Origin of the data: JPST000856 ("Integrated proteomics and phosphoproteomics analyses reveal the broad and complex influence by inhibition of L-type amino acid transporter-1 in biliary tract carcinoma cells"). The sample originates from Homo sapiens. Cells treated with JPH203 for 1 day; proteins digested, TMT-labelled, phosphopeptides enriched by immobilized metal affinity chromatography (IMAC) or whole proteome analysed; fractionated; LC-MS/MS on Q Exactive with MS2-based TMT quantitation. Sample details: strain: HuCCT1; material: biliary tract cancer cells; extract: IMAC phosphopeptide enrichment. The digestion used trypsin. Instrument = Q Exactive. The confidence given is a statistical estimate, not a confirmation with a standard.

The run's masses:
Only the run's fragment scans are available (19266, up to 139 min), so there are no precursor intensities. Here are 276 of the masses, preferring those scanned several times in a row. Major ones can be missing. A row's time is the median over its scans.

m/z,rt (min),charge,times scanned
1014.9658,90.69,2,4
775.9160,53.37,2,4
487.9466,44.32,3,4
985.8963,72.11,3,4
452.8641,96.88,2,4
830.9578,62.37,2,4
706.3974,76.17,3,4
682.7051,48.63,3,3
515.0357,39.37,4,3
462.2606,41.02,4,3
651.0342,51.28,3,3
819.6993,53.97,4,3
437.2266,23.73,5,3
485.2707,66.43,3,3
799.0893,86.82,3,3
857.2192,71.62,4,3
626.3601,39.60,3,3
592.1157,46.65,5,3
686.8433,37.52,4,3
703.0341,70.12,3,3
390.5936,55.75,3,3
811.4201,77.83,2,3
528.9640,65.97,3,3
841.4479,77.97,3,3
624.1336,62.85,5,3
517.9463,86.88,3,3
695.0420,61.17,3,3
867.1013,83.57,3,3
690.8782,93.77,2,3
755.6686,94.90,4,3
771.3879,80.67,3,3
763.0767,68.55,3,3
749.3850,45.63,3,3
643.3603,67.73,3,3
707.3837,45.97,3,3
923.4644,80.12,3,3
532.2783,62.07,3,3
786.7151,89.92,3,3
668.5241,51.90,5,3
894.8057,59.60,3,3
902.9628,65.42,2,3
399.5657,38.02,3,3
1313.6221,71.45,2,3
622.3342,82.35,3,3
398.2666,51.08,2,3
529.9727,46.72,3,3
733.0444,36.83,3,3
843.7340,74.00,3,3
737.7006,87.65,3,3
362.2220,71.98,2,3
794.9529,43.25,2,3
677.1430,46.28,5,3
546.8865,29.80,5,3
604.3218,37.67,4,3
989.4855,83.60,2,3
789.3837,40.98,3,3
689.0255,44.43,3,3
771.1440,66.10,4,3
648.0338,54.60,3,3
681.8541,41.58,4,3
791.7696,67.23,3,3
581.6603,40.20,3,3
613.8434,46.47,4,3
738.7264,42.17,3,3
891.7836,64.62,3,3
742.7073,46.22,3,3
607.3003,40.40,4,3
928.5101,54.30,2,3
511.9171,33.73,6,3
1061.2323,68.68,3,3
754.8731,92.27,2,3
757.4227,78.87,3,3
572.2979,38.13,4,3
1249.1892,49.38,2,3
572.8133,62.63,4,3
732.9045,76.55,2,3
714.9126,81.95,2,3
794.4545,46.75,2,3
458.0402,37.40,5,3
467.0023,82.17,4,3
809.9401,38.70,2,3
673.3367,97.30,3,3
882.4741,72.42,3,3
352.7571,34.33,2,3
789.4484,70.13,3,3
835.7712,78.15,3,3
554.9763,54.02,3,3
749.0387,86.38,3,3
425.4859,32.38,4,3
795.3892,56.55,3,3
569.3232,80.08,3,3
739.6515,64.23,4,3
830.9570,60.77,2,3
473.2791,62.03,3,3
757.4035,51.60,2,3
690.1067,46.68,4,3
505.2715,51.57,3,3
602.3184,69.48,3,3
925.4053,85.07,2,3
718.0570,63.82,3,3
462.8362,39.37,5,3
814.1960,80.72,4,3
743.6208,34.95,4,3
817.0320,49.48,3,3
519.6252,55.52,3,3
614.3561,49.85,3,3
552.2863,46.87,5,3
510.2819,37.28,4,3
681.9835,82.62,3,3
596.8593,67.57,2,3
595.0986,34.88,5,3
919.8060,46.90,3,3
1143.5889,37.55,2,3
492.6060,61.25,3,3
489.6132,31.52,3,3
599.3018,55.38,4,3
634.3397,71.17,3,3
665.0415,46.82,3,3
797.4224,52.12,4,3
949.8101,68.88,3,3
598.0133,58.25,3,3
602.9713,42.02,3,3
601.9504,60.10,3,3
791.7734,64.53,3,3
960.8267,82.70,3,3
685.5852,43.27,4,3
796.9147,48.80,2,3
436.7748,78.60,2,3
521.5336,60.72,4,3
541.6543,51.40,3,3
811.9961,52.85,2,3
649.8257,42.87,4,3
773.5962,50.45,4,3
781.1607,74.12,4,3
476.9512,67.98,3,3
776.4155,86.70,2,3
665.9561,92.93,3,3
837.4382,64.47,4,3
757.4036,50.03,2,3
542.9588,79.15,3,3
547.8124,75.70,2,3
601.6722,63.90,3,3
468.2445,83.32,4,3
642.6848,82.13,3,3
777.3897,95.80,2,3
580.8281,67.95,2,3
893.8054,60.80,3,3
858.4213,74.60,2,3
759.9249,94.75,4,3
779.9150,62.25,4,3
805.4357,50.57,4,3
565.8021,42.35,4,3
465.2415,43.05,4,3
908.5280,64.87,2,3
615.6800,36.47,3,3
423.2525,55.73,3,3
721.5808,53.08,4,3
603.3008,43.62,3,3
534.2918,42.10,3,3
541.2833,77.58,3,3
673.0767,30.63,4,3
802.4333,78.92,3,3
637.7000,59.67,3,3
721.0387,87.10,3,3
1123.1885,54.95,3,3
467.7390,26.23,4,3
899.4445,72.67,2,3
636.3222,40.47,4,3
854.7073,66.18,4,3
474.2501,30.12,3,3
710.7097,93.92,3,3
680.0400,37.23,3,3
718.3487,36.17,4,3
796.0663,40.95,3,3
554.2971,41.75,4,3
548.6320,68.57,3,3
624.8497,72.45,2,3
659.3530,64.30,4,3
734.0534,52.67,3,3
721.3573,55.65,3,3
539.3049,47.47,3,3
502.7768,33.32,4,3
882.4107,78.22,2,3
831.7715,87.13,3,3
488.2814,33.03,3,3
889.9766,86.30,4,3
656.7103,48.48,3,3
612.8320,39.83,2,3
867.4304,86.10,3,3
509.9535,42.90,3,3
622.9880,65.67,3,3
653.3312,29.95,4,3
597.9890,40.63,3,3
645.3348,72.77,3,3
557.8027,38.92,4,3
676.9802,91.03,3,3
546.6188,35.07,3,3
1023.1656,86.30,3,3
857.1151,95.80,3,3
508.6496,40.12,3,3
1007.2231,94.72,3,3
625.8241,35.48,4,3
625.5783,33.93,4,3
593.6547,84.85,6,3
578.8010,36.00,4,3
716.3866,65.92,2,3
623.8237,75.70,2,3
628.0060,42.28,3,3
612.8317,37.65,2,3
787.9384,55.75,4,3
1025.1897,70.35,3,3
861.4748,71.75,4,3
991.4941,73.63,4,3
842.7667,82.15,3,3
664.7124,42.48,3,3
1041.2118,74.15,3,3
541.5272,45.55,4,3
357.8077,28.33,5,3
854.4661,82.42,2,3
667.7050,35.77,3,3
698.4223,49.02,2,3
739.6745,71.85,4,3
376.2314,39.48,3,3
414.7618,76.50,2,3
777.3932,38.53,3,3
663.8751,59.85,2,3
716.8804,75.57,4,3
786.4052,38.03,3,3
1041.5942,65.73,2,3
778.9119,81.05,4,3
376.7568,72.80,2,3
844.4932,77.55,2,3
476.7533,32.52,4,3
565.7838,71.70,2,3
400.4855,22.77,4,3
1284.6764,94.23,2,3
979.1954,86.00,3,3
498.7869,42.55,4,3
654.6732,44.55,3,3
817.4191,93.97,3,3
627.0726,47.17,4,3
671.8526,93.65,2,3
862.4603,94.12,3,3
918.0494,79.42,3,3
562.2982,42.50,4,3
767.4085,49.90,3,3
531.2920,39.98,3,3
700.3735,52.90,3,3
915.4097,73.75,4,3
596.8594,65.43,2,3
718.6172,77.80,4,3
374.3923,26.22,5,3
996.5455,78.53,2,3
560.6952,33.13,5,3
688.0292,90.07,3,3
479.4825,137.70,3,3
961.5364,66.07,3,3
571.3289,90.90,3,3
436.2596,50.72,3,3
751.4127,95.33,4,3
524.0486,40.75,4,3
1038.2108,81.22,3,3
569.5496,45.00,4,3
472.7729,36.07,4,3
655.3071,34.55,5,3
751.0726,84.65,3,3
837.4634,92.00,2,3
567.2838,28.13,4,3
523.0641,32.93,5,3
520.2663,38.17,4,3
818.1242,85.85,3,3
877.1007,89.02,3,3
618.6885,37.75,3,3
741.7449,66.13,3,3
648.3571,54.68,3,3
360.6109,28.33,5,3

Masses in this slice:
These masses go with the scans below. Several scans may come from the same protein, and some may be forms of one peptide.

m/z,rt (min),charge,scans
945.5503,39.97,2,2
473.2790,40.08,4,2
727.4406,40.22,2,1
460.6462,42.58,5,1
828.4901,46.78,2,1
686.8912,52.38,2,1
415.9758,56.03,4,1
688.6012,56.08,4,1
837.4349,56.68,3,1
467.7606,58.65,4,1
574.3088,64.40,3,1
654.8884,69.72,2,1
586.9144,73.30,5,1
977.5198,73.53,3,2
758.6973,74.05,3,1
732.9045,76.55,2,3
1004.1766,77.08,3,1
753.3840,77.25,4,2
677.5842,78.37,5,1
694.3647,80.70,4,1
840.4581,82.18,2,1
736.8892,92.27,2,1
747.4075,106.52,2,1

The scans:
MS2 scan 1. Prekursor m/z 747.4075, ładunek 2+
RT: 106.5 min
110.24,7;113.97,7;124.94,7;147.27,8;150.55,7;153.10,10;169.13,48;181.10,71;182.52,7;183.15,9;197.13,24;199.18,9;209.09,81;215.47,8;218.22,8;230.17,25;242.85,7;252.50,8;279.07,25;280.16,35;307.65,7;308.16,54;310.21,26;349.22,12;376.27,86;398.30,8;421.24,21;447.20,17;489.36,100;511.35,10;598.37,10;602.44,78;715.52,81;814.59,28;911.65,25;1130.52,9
Marked peaks:
- 169.13: int(PV-CO)
- 197.13: int(PV)
- 230.17: tag ion
- 279.07: int(PT(+79.97))
- 310.21: int(PVI)
- 376.27: y1
- 489.36: y2
- 602.44: y3
- 715.52: y4
- 814.59: y5
- 911.65: y6
Interpretation: (+42.01)-MMPT(+79.97)PVILLK(+229.16)
Assignment confidence: almost certain, 99%
From: T-complex protein 1 subunit eta (CCT7, Q99832)

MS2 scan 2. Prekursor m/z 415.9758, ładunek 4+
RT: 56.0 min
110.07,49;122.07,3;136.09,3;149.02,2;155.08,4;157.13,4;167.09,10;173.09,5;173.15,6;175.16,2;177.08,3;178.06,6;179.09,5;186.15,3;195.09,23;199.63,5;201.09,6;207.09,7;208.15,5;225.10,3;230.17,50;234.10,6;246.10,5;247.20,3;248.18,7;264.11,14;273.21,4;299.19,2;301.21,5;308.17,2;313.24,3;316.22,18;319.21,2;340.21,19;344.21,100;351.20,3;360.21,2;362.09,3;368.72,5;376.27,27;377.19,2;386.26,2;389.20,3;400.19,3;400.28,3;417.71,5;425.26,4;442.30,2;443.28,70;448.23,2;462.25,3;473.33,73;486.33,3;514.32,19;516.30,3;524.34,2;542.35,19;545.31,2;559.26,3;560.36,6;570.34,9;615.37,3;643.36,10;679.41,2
Marked peaks:
- 110.07: imm(H)
- 167.09: int(GH-CO)
- 173.09: int(AE-CO)
- 195.09: int(GH)
- 201.09: int(AE)
- 230.17: tag ion
- 308.17: int(LGH)
- 316.22: a1
- 340.21: y4-H3PO4++
- 344.21: b1
- 362.09: int(GHS(+79.97))
- 368.72: y5-H3PO4++
- 376.27: y1
- 389.20: y4++
- 417.71: y5++
- 425.26: y6-H3PO4++
- 443.28: b2
- 473.33: y2
- 486.33: a3
- 514.32: b3
- 542.35: y3-H3PO4
- 615.37: a4
- 643.36: b4
- 679.41: y4-H3PO4
Interpretation: (+229.16)-NVAEALGHS(+79.97)PK(+229.16)
Assignment confidence: almost certain, 99%
From: Interferon regulatory factor 2-binding protein 1 (IRF2BP1, Q8IU81)

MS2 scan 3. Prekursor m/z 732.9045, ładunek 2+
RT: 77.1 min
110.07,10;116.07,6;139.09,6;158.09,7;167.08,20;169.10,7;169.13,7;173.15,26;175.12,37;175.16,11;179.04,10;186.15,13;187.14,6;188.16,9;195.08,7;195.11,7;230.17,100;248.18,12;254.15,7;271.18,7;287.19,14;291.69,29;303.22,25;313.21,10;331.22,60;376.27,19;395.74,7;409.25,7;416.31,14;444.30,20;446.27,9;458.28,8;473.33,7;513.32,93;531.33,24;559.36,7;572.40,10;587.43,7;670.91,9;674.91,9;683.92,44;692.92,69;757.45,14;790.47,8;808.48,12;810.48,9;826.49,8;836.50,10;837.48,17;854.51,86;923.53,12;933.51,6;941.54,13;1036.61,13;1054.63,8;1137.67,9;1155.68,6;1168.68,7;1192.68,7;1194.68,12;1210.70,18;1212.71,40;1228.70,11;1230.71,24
Marked peaks:
- 158.09: y1-NH3
- 175.12: y1
- 195.11: int(PP)
- 230.17: tag ion
- 271.18: y2-NH3
- 303.22: a1
- 331.22: b1
- 409.25: int(PPTL)
- 416.31: a2
- 444.30: b2
- 446.27: y4
- 513.32: b3-H3PO4
- 559.36: y5
- 683.92: p-H3PO4++
- 757.45: y7
- 808.48: b6-H3PO4
- 836.50: y8-H2O
- 837.48: y8-NH3
- 854.51: y8
- 923.53: y9-H3PO4
- 1036.61: y10-H3PO4
Interpretation: (+229.16)-TIS(+79.97)PPTLGTLR
Assignment confidence: almost certain, 99%
From: Exonuclease 1 (EXO1, Q9UQ84)

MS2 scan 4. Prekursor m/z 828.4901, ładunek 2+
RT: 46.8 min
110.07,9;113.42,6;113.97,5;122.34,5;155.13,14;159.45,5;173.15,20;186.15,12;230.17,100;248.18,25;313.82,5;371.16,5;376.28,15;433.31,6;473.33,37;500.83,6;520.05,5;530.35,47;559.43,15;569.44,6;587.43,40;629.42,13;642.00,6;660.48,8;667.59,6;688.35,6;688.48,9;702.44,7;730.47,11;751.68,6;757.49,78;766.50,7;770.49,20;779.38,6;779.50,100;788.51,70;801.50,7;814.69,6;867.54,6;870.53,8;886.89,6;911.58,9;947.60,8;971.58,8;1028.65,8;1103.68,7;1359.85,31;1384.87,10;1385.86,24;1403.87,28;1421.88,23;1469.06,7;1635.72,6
Marked peaks:
- 230.17: tag ion
- 376.28: y1
- 473.33: y2
- 530.35: y3
- 559.43: a1
- 587.43: b1
- 629.42: y4
- 660.48: a2
- 688.48: b2
- 730.47: y5
- 779.50: p-H3PO4++
- 801.50: y6
- 870.53: y7-H3PO4
- 971.58: y8-H3PO4
- 1028.65: b6-H3PO4
Interpretation: (+229.16)-K(+229.16)TS(+79.97)ATVGPK(+229.16)
Assignment confidence: almost certain, 99%
From: Histone H2AX (H2AX, P16104)

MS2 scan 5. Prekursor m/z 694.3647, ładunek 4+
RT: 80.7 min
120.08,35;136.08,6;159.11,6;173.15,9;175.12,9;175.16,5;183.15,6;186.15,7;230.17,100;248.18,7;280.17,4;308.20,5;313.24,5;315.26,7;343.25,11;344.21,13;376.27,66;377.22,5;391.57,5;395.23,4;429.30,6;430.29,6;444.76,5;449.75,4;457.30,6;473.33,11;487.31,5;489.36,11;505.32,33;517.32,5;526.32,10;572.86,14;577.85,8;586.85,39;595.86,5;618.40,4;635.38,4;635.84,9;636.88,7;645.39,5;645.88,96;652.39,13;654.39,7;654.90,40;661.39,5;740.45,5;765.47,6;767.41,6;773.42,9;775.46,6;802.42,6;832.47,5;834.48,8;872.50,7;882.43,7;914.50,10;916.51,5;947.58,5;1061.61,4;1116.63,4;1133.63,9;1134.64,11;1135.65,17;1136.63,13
Marked peaks:
- 120.08: imm(F)
- 230.17: tag ion
- 308.20: int(PPL)
- 315.26: a1
- 343.25: b1
- 376.27: y1
- 395.23: int(PPLS)
- 430.29: b2
- 487.31: y2-H2O
- 505.32: y2
- 517.32: b3
- 586.85: b8-H3PO4++
- 635.38: b9-H3PO4++
- 635.84: b8++
- 652.39: y3
- 740.45: b11-H3PO4++
- 767.41: y4
- 882.43: y5
Interpretation: (+229.16)-LSSAS(+79.97)TGK(+229.16)PPLSVEDDFEK(+229.16)
Assignment confidence: about even, 60%
Lower-ranked matches: (+229.16)-LSSAST(+79.97)GK(+229.16)PPLSVEDDFEK(+229.16), less likely, 30%; (+229.16)-LSS(+79.97)ASTGK(+229.16)PPLSVEDDFEK(+229.16), less likely, 5%
Localization is not certain.
From: Zinc finger CCCH domain-containing protein 11A (ZC3H11A, O75152) (or a close relative)

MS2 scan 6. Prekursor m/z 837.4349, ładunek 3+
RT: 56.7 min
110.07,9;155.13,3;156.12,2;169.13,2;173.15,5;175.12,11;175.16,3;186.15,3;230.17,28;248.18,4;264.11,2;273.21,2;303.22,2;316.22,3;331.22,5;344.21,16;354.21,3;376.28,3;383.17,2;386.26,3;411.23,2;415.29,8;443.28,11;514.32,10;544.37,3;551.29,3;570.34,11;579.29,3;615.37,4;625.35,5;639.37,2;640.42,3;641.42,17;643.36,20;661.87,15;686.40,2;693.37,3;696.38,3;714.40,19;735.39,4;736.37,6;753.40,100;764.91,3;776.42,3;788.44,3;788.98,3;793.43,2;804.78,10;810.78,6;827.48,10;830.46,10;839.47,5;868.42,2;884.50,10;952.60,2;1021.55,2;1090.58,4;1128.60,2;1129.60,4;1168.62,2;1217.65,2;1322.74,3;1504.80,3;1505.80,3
Against scan 2, this peptide measures about 849.41 Da heavier. Recurring here: that scan's b1, b2, b3 and b4. Moved by the same mass: that scan's y2 to 1322.74 (y12 here).
Marked peaks:
- 110.07: imm(H)
- 175.12: y1
- 230.17: tag ion
- 316.22: a1
- 344.21: b1
- 354.21: y3-NH3
- 383.17: int(PGGGGG)
- 411.23: y4-NH3
- 415.29: a2
- 443.28: b2
- 514.32: b3
- 570.34: int(PK(+229.16)D)
- 615.37: a4
- 625.35: b4-H2O
- 643.36: b4
- 661.87: y12++
- 686.40: a5
- 696.38: b5-H2O
- 714.40: b5
- 736.37: y9-NH3
- 753.40: y9
- 764.91: y14-H3PO4++
- 793.43: y15-H3PO4++
- 804.78: p-H3PO4+++
- 827.48: b6
- 830.46: b12-H3PO4++
- 868.42: y10
- 884.50: b7
- 1090.58: b9-H3PO4
- 1322.74: y12
Interpretation: (+229.16)-NVAEALGHS(+79.97)PK(+229.16)DPGGGGGPVR
Assignment confidence: almost certain, 99%
From: Interferon regulatory factor 2-binding protein 1 (IRF2BP1, Q8IU81)

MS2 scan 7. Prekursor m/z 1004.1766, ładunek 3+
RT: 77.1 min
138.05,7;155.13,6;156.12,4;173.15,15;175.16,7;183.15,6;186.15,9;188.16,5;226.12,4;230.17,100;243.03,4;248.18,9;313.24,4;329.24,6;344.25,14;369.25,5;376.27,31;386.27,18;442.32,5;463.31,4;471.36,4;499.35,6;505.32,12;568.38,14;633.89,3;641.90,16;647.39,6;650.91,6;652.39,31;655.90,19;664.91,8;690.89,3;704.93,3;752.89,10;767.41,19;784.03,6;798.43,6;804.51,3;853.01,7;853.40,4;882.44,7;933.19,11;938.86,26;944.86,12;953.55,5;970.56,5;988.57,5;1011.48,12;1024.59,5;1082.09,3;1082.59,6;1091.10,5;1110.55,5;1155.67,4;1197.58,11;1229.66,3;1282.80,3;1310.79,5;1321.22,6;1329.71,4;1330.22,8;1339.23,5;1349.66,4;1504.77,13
Marked peaks:
- 230.17: tag ion
- 376.27: y1
- 386.27: b1
- 471.36: a2
- 499.35: b2
- 505.32: y2
- 568.38: b3-H3PO4
- 652.39: y3
- 752.89: y11++
- 767.41: y4
- 882.44: y5
- 1011.48: y6
- 1110.55: y7
- 1197.58: y8
- 1504.77: y11
Interpretation: (+229.16)-RLS(+79.97)S(+79.97)ASTGK(+229.16)PPLSVEDDFEK(+229.16)
Assignment confidence: less likely, 25%
Lower-ranked matches: (+229.16)-RLS(+79.97)SAS(+79.97)TGK(+229.16)PPLSVEDDFEK(+229.16), less likely, 20%; (+229.16)-RLS(+79.97)SAST(+79.97)GK(+229.16)PPLSVEDDFEK(+229.16), less likely, 20%; (+229.16)-RLSS(+79.97)AS(+79.97)TGK(+229.16)PPLSVEDDFEK(+229.16), less likely, 10%
Localization is not certain.
From: Zinc finger CCCH domain-containing protein 11A (ZC3H11A, O75152) (or a close relative), if the peptide is right

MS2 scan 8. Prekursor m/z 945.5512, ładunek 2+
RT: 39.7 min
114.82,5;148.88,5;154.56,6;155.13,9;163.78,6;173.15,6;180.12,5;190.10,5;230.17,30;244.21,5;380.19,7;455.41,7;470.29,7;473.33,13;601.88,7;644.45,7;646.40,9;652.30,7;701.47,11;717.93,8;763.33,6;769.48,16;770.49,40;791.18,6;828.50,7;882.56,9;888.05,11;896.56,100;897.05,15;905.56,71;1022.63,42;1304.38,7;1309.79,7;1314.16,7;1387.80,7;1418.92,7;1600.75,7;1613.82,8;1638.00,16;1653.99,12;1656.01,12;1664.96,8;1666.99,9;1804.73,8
Marked peaks:
- 230.17: tag ion
- 473.33: y2
- 644.45: b2
- 701.47: b3
- 769.48: y5
- 770.49: b4-H3PO4
- 896.56: p-H3PO4++
- 1022.63: y7
Interpretation: (+229.16)-GK(+229.16)GS(+79.97)PRPQAPK(+229.16)
Assignment confidence: almost certain, 99%
From: Nucleolar and coiled-body phosphoprotein 1 (NOLC1, Q14978)

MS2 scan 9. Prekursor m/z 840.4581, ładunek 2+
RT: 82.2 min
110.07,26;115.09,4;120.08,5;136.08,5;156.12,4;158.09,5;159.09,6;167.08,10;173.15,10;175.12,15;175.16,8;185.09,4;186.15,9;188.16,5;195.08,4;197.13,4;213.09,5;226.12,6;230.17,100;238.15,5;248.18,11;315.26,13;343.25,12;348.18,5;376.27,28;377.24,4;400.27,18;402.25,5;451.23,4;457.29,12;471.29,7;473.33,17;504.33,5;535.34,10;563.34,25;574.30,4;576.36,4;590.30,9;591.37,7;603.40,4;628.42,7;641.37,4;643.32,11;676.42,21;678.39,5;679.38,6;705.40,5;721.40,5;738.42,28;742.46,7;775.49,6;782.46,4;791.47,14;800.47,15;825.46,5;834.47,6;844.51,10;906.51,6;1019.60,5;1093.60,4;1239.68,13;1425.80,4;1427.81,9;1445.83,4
Marked peaks:
- 136.08: imm(Y)
- 158.09: y1-NH3
- 175.12: y1
- 230.17: tag ion
- 315.26: a1
- 343.25: b1
- 400.27: b2
- 451.23: int(PPQQ)
- 535.34: a3
- 563.34: b3
- 641.37: y5
- 676.42: b4
- 721.40: y6-NH3
- 738.42: y6
- 775.49: b5
- 791.47: p-H3PO4++
- 844.51: b6-H3PO4
- 906.51: y8-H3PO4
- 1019.60: y9-H3PO4
- 1239.68: y11-H3PO4
Interpretation: (+229.16)-LGYLVS(+79.97)PPQQIR
Assignment confidence: almost certain, 99%
From: E3 ubiquitin-protein ligase RBBP6 (RBBP6, Q7Z6E9)

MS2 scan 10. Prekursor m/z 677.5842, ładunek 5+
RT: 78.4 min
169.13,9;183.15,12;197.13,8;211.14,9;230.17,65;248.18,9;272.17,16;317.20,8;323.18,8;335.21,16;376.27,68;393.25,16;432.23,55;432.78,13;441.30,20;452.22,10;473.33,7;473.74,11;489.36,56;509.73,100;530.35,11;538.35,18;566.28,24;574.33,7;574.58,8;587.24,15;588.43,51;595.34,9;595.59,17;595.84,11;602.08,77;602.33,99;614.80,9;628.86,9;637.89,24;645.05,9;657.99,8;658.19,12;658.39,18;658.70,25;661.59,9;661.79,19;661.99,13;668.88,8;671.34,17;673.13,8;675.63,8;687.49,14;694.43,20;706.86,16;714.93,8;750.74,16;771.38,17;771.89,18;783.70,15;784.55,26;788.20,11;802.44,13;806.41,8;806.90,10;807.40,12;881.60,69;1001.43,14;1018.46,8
Marked peaks:
- 230.17: tag ion
- 317.20: b1
- 323.18: b4++
- 376.27: y1
- 393.25: int(PPVV)
- 432.23: b2
- 441.30: y6++
- 489.36: y2
- 588.43: y3
- 687.49: y4
- 784.55: y5
- 806.41: b13++
- 881.60: y6
Interpretation: (+229.16)-SN(+0.98)GREQDLPLAEAVRPK(+229.16)T(+79.97)PPVVIK(+229.16) isolated at M+1
Assignment confidence: highly likely, 90%
From: Synapse-associated protein 1 (SYAP1, Q96A49)

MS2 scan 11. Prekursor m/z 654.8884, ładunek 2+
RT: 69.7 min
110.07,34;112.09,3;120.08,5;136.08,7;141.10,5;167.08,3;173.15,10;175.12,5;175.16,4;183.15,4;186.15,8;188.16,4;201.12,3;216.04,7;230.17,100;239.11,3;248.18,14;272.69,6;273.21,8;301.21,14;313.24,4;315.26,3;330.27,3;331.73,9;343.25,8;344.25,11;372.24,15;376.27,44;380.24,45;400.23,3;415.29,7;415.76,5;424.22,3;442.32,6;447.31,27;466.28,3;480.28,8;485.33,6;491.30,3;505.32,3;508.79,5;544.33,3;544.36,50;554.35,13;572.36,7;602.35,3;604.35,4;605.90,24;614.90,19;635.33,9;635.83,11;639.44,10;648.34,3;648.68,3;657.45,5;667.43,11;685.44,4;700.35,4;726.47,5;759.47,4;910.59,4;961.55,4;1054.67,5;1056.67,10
Marked peaks:
- 230.17: tag ion
- 273.21: a1
- 301.21: b1
- 344.25: a2
- 372.24: b2
- 376.27: y1
- 447.31: y2
- 485.33: b3
- 544.36: y3
- 554.35: b4-H3PO4
- 605.90: p-H3PO4++
- 639.44: y4-H2O
- 657.45: y4
- 667.43: b5-H3PO4
- 726.47: y5-H3PO4
- 910.59: y7-H3PO4
Interpretation: (+229.16)-AALS(+79.97)LPAK(+229.16)
Assignment confidence: almost certain, 99%
From: Nucleolar and coiled-body phosphoprotein 1 (NOLC1, Q14978)

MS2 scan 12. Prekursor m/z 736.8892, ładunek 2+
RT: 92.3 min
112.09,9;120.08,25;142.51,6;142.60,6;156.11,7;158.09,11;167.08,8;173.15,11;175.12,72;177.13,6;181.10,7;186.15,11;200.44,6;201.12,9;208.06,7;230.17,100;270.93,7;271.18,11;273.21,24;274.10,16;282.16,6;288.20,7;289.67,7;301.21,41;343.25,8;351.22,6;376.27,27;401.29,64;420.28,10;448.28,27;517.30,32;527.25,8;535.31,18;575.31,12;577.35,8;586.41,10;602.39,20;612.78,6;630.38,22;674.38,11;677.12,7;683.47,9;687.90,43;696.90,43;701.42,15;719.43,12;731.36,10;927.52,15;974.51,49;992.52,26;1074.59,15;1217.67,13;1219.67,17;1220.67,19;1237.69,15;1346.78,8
Marked peaks:
- 112.09: imm(R-NH3)
- 120.08: imm(F)
- 158.09: y1-NH3
- 175.12: y1
- 230.17: tag ion
- 271.18: y2-NH3
- 273.21: a1
- 274.10: int(SAD)
- 288.20: y2
- 301.21: b1
- 401.29: y3
- 420.28: a2
- 448.28: b2
- 517.30: b3-H3PO4
- 630.38: b4-H3PO4
- 674.38: y6
- 687.90: p-H3PO4++
- 701.42: b5-H3PO4
- 927.52: y9-H3PO4
- 974.51: b8-H3PO4
- 1074.59: y10-H3PO4
Interpretation: (+229.16)-AFS(+79.97)LASADLLR
Assignment confidence: more likely than not, 75%
Lower-ranked matches: (+229.16)-AFSLAS(+79.97)ADLLR, less likely, 20%
Localization is not certain.
From: Protein Daple (CCDC88C, Q9P219)

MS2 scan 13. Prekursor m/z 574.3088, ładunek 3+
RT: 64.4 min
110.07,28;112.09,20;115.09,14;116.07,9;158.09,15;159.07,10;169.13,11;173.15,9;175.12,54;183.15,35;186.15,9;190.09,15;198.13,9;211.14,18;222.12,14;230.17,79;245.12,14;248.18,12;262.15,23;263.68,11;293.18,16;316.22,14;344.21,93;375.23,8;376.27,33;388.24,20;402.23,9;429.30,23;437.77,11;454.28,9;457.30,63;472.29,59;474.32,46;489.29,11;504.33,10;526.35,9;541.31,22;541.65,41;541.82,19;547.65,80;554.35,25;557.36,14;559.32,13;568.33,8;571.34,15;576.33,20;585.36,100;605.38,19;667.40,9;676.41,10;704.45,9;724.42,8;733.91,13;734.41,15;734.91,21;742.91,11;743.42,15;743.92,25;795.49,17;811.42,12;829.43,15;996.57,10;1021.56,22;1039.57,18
Marked peaks:
- 112.09: imm(R-NH3)
- 158.09: y1-NH3
- 175.12: y1
- 183.15: int(PL-CO)
- 211.14: int(PL)
- 230.17: tag ion
- 245.12: y2-NH3
- 262.15: y2
- 316.22: a1
- 344.21: b1
- 375.23: y3
- 429.30: a2
- 454.28: y4-H2O
- 457.30: b2
- 472.29: y4
- 541.31: y5-H3PO4
- 541.65: p-H3PO4+++
- 541.82: b7++
- 557.36: a3
- 568.33: b3-NH3
- 576.33: b8-H3PO4++
- 585.36: b3
- 795.49: b5
Interpretation: (+229.16)-NLQPLMRS(+79.97)PISR
Assignment confidence: almost certain, 99%
From: E3 ubiquitin-protein ligase RBBP6 (RBBP6, Q7Z6E9)

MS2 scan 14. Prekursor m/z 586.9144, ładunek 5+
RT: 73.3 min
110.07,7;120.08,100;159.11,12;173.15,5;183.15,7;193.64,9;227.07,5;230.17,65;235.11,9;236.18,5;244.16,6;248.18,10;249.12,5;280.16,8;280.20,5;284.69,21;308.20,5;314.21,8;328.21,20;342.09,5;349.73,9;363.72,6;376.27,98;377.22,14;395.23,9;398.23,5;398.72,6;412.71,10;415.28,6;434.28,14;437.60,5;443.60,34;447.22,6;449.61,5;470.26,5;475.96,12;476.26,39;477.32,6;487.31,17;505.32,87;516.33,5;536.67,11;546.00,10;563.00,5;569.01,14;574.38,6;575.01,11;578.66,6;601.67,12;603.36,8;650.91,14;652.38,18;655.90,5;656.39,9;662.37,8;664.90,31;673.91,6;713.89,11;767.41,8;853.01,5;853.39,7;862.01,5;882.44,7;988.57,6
Marked peaks:
- 120.08: imm(F)
- 193.64: b1++
- 230.17: tag ion
- 244.16: y2-H2O++
- 284.69: b3-H3PO4++
- 308.20: int(PPL)
- 328.21: b4-H3PO4++
- 363.72: b5-H3PO4++
- 376.27: y1
- 395.23: int(PPLS)
- 412.71: b5++
- 415.28: int(GK(+229.16))
- 447.22: b6-H2O++
- 476.26: b9+++
- 487.31: y2-H2O
- 505.32: y2
- 516.33: int(TGK(+229.16))
- 578.66: b12+++
- 603.36: int(STGK(+229.16))
- 652.38: y3
- 664.90: b9-H3PO4++
- 713.89: b9++
- 767.41: y4
- 862.01: b13-H3PO4++
- 882.44: y5
Interpretation: (+229.16)-RLS(+79.97)SASTGK(+229.16)PPLSVEDDFEK(+229.16)
Assignment confidence: highly likely, 95%
Lower-ranked matches: (+229.16)-RLSS(+79.97)ASTGK(+229.16)PPLSVEDDFEK(+229.16), less likely, 5%
Localization is not certain.
From: Zinc finger CCCH domain-containing protein 11A (ZC3H11A, O75152) (or a close relative)

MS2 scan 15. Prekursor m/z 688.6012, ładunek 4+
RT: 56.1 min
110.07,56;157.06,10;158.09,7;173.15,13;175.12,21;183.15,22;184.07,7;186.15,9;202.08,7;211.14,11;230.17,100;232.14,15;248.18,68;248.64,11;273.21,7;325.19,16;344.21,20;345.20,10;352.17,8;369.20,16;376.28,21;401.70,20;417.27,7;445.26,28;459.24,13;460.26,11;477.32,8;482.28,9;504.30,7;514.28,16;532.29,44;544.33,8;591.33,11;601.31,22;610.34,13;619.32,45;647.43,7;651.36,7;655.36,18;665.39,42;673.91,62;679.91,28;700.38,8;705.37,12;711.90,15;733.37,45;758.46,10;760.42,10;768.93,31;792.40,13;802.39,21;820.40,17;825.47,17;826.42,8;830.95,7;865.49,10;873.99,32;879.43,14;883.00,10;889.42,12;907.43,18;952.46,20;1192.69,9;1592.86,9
Marked peaks:
- 110.07: imm(H)
- 158.09: y1-NH3
- 175.12: y1
- 183.15: int(PL-CO)
- 184.07: int(SN-H2O)
- 202.08: int(SN)
- 211.14: int(PL)
- 230.17: tag ion
- 232.14: y2
- 325.19: int(PLN)
- 344.21: b1
- 352.17: y3-NH3
- 369.20: y3
- 417.27: a2
- 445.26: b2
- 482.28: y4
- 504.30: a3
- 514.28: b3-H2O
- 532.29: b3
- 591.33: a4
- 601.31: b4-H2O
- 610.34: y5
- 619.32: b4
- 655.36: y10-H3PO4++
- 705.37: a5
- 711.90: y11-H3PO4++
- 733.37: b5
- 768.93: y12-H3PO4++
- 792.40: a6
- 802.39: b6-H2O
- 820.40: b6
- 825.47: y13-H3PO4++
- 826.42: y7
- 873.99: y14-H3PO4++
- 879.43: a7
- 889.42: b7-H2O
- 907.43: b7
- 952.46: y9-H3PO4
Interpretation: (+229.16)-NTSSNSSPLNLK(+229.16)GS(+79.97)SEQLHGR
Assignment confidence: highly likely, 95%
Lower-ranked matches: (+229.16)-NTSSNSSPLNLK(+229.16)GSS(+79.97)EQLHGR, less likely, 5%
Localization is not certain.
From: Protein Daple (CCDC88C, Q9P219)

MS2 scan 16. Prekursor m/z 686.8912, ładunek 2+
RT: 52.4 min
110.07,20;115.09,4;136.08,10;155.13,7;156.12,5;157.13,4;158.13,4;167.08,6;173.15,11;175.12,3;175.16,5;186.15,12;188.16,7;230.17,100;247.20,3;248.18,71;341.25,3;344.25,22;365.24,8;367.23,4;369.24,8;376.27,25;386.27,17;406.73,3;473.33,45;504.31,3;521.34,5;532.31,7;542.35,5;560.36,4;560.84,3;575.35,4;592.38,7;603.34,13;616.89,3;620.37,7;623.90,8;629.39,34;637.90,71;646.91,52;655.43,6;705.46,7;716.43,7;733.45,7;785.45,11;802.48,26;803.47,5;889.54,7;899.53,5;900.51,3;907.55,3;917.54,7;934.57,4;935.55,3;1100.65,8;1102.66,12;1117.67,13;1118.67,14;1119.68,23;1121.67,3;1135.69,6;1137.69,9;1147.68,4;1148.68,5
Marked peaks:
- 136.08: imm(Y)
- 230.17: tag ion
- 367.23: b4++
- 376.27: y1
- 386.27: b1
- 473.33: y2
- 521.34: a2
- 532.31: b2-NH3
- 542.35: y3-H3PO4
- 592.38: a3
- 603.34: b3-NH3
- 620.37: b3
- 637.90: p-H3PO4++
- 655.43: y4-H3PO4
- 705.46: a4
- 716.43: b4-NH3
- 733.45: b4
- 802.48: b5-H3PO4
- 889.54: y6-H3PO4
- 899.53: b6-H3PO4
Interpretation: (+229.16)-RYALS(+79.97)PK(+229.16)
Assignment confidence: almost certain, 99%
From: Protein FAM98B (FAM98B, Q52LJ0)

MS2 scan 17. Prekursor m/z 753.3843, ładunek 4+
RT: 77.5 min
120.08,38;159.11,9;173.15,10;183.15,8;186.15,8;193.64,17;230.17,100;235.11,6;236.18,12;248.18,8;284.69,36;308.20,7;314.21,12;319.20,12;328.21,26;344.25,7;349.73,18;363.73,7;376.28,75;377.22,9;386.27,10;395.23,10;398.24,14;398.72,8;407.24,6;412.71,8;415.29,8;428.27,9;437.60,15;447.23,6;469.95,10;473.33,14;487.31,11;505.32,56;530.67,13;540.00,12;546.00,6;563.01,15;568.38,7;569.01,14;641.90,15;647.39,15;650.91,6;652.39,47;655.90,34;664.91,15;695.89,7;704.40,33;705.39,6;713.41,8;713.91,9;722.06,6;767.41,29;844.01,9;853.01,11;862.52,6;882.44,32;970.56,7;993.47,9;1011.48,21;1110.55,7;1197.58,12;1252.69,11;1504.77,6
Marked peaks:
- 120.08: imm(F)
- 193.64: b1++
- 230.17: tag ion
- 284.69: b3-H3PO4++
- 308.20: int(PPL)
- 328.21: b4-H3PO4++
- 363.73: b5-H3PO4++
- 376.28: y1
- 386.27: b1
- 395.23: int(PPLS)
- 412.71: b5++
- 415.29: int(GK(+229.16))
- 447.23: b6-H3PO4++
- 487.31: y2-H2O
- 505.32: y2
- 568.38: b3-H3PO4
- 652.39: y3
- 767.41: y4
- 882.44: y5
- 993.47: y6-H2O
- 1011.48: y6
- 1110.55: y7
- 1197.58: y8
- 1504.77: y11
Interpretation: (+229.16)-RLS(+79.97)SAS(+79.97)TGK(+229.16)PPLSVEDDFEK(+229.16)
Assignment confidence: about even, 45%
Lower-ranked matches: (+229.16)-RLS(+79.97)SAST(+79.97)GK(+229.16)PPLSVEDDFEK(+229.16), less likely, 35%; (+229.16)-RLS(+79.97)SASTGK(+229.16)PPLS(+79.97)VEDDFEK(+229.16), less likely, 15%
Localization is not certain.
From: Zinc finger CCCH domain-containing protein 11A (ZC3H11A, O75152) (or a close relative)

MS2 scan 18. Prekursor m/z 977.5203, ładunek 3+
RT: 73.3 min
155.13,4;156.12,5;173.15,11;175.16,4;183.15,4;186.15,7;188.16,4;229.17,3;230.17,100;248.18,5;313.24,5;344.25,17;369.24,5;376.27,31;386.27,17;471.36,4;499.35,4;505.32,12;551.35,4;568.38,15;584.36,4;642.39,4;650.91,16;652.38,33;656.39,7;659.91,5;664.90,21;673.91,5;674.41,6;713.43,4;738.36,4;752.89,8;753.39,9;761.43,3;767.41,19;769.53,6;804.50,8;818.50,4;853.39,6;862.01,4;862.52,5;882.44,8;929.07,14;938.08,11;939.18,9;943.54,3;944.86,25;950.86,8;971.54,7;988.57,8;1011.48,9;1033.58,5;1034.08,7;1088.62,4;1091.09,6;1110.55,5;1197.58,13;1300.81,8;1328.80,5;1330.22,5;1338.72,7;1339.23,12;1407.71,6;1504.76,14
Marked peaks:
- 230.17: tag ion
- 376.27: y1
- 386.27: b1
- 471.36: a2
- 499.35: b2
- 505.32: y2
- 568.38: b3-H3PO4
- 652.38: y3
- 664.90: b9-H3PO4++
- 713.43: b10-H3PO4++
- 752.89: y11++
- 753.39: b4
- 767.41: y4
- 818.50: b12-H3PO4++
- 862.01: b13-H3PO4++
- 862.52: b13-H3PO4++ isotope
- 882.44: y5
- 944.86: p-H3PO4+++
- 971.54: b8-H3PO4
- 1011.48: y6
- 1033.58: b16-H3PO4++
- 1034.08: b16-H3PO4++ isotope
- 1091.09: b17-H3PO4++
- 1110.55: y7
- 1197.58: y8
- 1328.80: b9-H3PO4
- 1407.71: y10
- 1504.76: y11
Interpretation: (+229.16)-RLS(+79.97)SASTGK(+229.16)PPLSVEDDFEK(+229.16)
Assignment confidence: about even, 40%
Lower-ranked matches: (+229.16)-RLSSAS(+79.97)TGK(+229.16)PPLSVEDDFEK(+229.16), less likely, 30%; (+229.16)-RLSS(+79.97)ASTGK(+229.16)PPLSVEDDFEK(+229.16), less likely, 15%; (+229.16)-RLSSAST(+79.97)GK(+229.16)PPLSVEDDFEK(+229.16), less likely, 15%
Localization is not certain.
From: Zinc finger CCCH domain-containing protein 11A (ZC3H11A, O75152) (or a close relative)

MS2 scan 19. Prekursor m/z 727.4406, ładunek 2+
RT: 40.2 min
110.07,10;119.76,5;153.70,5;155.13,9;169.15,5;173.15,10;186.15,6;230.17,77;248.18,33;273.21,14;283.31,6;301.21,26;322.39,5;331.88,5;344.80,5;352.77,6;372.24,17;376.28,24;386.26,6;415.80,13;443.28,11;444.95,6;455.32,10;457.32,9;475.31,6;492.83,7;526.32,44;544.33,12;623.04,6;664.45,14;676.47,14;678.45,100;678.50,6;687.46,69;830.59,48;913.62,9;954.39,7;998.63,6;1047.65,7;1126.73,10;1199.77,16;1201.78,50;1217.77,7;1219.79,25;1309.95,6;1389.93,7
Marked peaks:
- 230.17: tag ion
- 273.21: a1
- 301.21: b1
- 372.24: b2
- 376.28: y1
- 443.28: b3
- 457.32: y4-H3PO4++
- 492.83: y5-H3PO4++
- 526.32: b4-H3PO4
- 678.45: p-H3PO4++
- 830.59: y3
- 913.62: y4-H3PO4
Interpretation: (+229.16)-AAAT(+79.97)PK(+229.16)K(+229.16)
Assignment confidence: almost certain, 99%
From: Nucleolar and coiled-body phosphoprotein 1 (NOLC1, Q14978)

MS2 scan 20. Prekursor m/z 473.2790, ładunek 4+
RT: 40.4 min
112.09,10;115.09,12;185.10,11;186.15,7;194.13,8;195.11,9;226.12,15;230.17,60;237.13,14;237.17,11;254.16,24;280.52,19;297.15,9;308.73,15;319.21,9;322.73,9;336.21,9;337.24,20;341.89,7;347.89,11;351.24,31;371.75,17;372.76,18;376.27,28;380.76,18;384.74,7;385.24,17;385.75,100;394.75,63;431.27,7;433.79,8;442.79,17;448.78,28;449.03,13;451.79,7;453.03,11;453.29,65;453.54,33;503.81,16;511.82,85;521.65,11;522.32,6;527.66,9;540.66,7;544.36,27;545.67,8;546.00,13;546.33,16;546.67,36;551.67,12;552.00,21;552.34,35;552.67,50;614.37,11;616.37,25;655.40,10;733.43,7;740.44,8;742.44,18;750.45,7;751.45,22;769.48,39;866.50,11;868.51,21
Marked peaks:
- 112.09: imm(R-NH3)
- 230.17: tag ion
- 237.17: y2++
- 297.15: int(PQA)
- 322.73: b2++
- 351.24: b3++
- 376.27: y1
- 385.24: y5++
- 385.75: b4-H3PO4++
- 448.78: p-H3PO4++++
- 449.03: p-H3PO4++++ isotope
- 511.82: y7++
- 544.36: y3
- 655.40: y4-NH3
- 769.48: y5
Interpretation: (+229.16)-GK(+229.16)GS(+79.97)PRPQAPK(+229.16)
Assignment confidence: almost certain, 99%
From: Nucleolar and coiled-body phosphoprotein 1 (NOLC1, Q14978)

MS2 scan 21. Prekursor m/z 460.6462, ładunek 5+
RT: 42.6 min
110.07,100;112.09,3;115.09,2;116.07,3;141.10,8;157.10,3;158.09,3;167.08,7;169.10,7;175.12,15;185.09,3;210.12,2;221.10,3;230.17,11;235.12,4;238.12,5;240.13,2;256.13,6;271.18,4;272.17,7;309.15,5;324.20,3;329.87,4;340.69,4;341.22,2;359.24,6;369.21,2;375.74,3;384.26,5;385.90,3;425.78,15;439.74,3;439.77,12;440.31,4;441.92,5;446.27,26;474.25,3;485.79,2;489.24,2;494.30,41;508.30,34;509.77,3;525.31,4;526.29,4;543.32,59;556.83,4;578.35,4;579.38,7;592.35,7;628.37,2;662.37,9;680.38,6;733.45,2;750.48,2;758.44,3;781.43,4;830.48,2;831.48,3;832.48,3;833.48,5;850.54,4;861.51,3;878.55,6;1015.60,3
Marked peaks: nothing assigned
Interpretation: unassigned

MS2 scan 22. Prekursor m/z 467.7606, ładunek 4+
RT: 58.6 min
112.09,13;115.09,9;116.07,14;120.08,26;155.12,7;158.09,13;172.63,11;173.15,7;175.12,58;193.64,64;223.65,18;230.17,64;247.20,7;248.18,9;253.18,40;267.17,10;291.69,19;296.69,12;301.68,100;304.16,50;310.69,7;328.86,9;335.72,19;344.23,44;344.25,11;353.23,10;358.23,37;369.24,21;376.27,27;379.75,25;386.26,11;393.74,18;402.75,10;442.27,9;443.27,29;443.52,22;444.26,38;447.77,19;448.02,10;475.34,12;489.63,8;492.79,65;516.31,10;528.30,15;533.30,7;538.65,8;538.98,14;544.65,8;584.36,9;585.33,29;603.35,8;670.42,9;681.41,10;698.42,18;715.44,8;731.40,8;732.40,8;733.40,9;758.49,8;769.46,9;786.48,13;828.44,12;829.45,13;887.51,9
Marked peaks:
- 112.09: imm(R-NH3)
- 120.08: imm(F)
- 158.09: y1-NH3
- 175.12: y1
- 193.64: b1++
- 230.17: tag ion
- 267.17: b2++
- 301.68: b3-H3PO4++
- 304.16: y2
- 328.86: y6+++
- 358.23: b4-H3PO4++
- 393.74: b5-H3PO4++
- 442.27: b6-H3PO4++
- 443.27: p-H3PO4++++
- 443.52: p-H3PO4++++ isotope
- 444.26: y5++
- 492.79: y6++
- 516.31: b2-NH3
- 528.30: y7++
- 584.36: int(PK(+229.16)E)
- 681.41: int(PPK(+229.16)E)
- 715.44: b4-H3PO4
- 786.48: b5-H3PO4
- 887.51: y5
Interpretation: (+229.16)-RFS(+79.97)LAPPK(+229.16)EER
Assignment confidence: almost certain, 99%
From: Protein Daple (CCDC88C, Q9P219)

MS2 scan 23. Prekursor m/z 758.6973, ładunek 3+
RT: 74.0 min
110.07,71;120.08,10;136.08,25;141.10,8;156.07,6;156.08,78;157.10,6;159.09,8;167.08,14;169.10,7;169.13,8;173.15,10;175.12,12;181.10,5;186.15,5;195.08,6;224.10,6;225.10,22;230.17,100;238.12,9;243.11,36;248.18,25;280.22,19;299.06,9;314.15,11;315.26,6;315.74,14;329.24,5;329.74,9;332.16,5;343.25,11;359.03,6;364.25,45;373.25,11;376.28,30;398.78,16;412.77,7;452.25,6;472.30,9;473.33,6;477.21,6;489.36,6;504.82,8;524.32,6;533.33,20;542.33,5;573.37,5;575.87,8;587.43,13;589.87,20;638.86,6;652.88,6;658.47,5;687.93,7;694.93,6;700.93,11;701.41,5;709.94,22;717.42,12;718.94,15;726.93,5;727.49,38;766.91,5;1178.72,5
Marked peaks:
- 110.07: imm(H)
- 136.08: imm(Y)
- 141.10: int(PA-CO)
- 156.08: y1
- 159.09: imm(W)
- 169.10: int(PA)
- 225.10: y2-H2O
- 230.17: tag ion
- 243.11: y2
- 314.15: y3
- 329.74: b2++
- 332.16: int(PAY)
- 364.25: b3-H3PO4++
- 412.77: b4-H3PO4++
- 452.25: int(PPSGL)
- 477.21: y4
- 504.82: b6-H3PO4++
- 533.33: b7-H3PO4++
- 587.43: b1
- 589.87: b8-H3PO4++
- 638.86: b8++
- 658.47: b2
- 727.49: b3-H3PO4
- 1178.72: b8-H3PO4
Interpretation: (+229.16)-K(+229.16)AS(+79.97)PPSGLWS(+79.97)PAYASH
Assignment confidence: almost certain, 98%
From: Nuclear pore membrane glycoprotein 210 (NUP210, Q8TEM1)

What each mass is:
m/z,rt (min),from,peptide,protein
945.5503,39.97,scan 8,(+229.16)-GK(+229.16)GS(+79.97)PRPQAPK(+229.16),NOLC1
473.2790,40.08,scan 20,(+229.16)-GK(+229.16)GS(+79.97)PRPQAPK(+229.16),NOLC1
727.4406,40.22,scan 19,(+229.16)-AAAT(+79.97)PK(+229.16)K(+229.16),NOLC1
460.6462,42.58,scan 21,unlabelled,-
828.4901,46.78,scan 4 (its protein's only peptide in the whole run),(+229.16)-K(+229.16)TS(+79.97)ATVGPK(+229.16),H2AX (rests on one peptide)
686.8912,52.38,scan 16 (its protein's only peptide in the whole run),(+229.16)-RYALS(+79.97)PK(+229.16),FAM98B (rests on one peptide)
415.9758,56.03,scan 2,(+229.16)-NVAEALGHS(+79.97)PK(+229.16),IRF2BP1
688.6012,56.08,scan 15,(+229.16)-NTSSNSSPLNLK(+229.16)GS(+79.97)SEQLHGR (site uncertain),CCDC88C
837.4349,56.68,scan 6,(+229.16)-NVAEALGHS(+79.97)PK(+229.16)DPGGGGGPVR,IRF2BP1
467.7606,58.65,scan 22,(+229.16)-RFS(+79.97)LAPPK(+229.16)EER,CCDC88C
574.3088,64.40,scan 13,(+229.16)-NLQPLMRS(+79.97)PISR,RBBP6
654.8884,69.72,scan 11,(+229.16)-AALS(+79.97)LPAK(+229.16),NOLC1
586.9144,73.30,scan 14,(+229.16)-RLS(+79.97)SASTGK(+229.16)PPLSVEDDFEK(+229.16) (site uncertain),ZC3H11A (or a close relative)
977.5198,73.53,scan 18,(+229.16)-RLS(+79.97)SASTGK(+229.16)PPLSVEDDFEK(+229.16) (site uncertain),ZC3H11A (or a close relative)
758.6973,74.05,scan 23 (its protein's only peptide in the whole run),(+229.16)-K(+229.16)AS(+79.97)PPSGLWS(+79.97)PAYASH,NUP210 (rests on one peptide)
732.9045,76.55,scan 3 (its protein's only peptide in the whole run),(+229.16)-TIS(+79.97)PPTLGTLR,EXO1 (rests on one peptide)
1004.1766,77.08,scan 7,(+229.16)-RLS(+79.97)S(+79.97)ASTGK(+229.16)PPLSVEDDFEK(+229.16) (only a guess),"ZC3H11A (or a close relative), if the peptide is right"
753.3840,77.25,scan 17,(+229.16)-RLS(+79.97)SAS(+79.97)TGK(+229.16)PPLSVEDDFEK(+229.16) (site uncertain),ZC3H11A (or a close relative)
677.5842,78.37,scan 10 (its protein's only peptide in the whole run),(+229.16)-SN(+0.98)GREQDLPLAEAVRPK(+229.16)T(+79.97)PPVVIK(+229.16) isolated at M+1,SYAP1 (rests on one peptide)
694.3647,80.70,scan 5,(+229.16)-LSSAS(+79.97)TGK(+229.16)PPLSVEDDFEK(+229.16) (site uncertain),ZC3H11A (or a close relative)
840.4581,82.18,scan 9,(+229.16)-LGYLVS(+79.97)PPQQIR,RBBP6
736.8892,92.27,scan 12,(+229.16)-AFS(+79.97)LASADLLR (site uncertain),CCDC88C
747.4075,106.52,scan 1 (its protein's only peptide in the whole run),(+42.01)-MMPT(+79.97)PVILLK(+229.16),CCT7 (rests on one peptide)

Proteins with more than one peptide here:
- Scans 2 and 6: 2 peptides of Interferon regulatory factor 2-binding protein 1 (IRF2BP1, Q8IU81). These scans cover residues 428-448 of its 584 residues.
- Scans 5, 14, 17 and 18: 2 peptides of Zinc finger CCCH domain-containing protein 11A (ZC3H11A, O75152). These scans cover residues 756-775 of its 810 residues. Each could also come from a close relative. Scan 7 may belong here too.
- Scans 8, 11, 19 and 20: 3 peptides of Nucleolar and coiled-body phosphoprotein 1 (NOLC1, Q14978). These scans cover residues 235-241, 453-460 and 535-545 of its 699 residues.
- Scans 9 and 13: 2 peptides of E3 ubiquitin-protein ligase RBBP6 (RBBP6, Q7Z6E9). These scans cover residues 353-364 and 511-522 of its 1792 residues.
- Scans 12, 15 and 22: 3 peptides of Protein Daple (CCDC88C, Q9P219). These scans cover residues 1578-1598, 1804-1814 and 1885-1895 of its 2028 residues.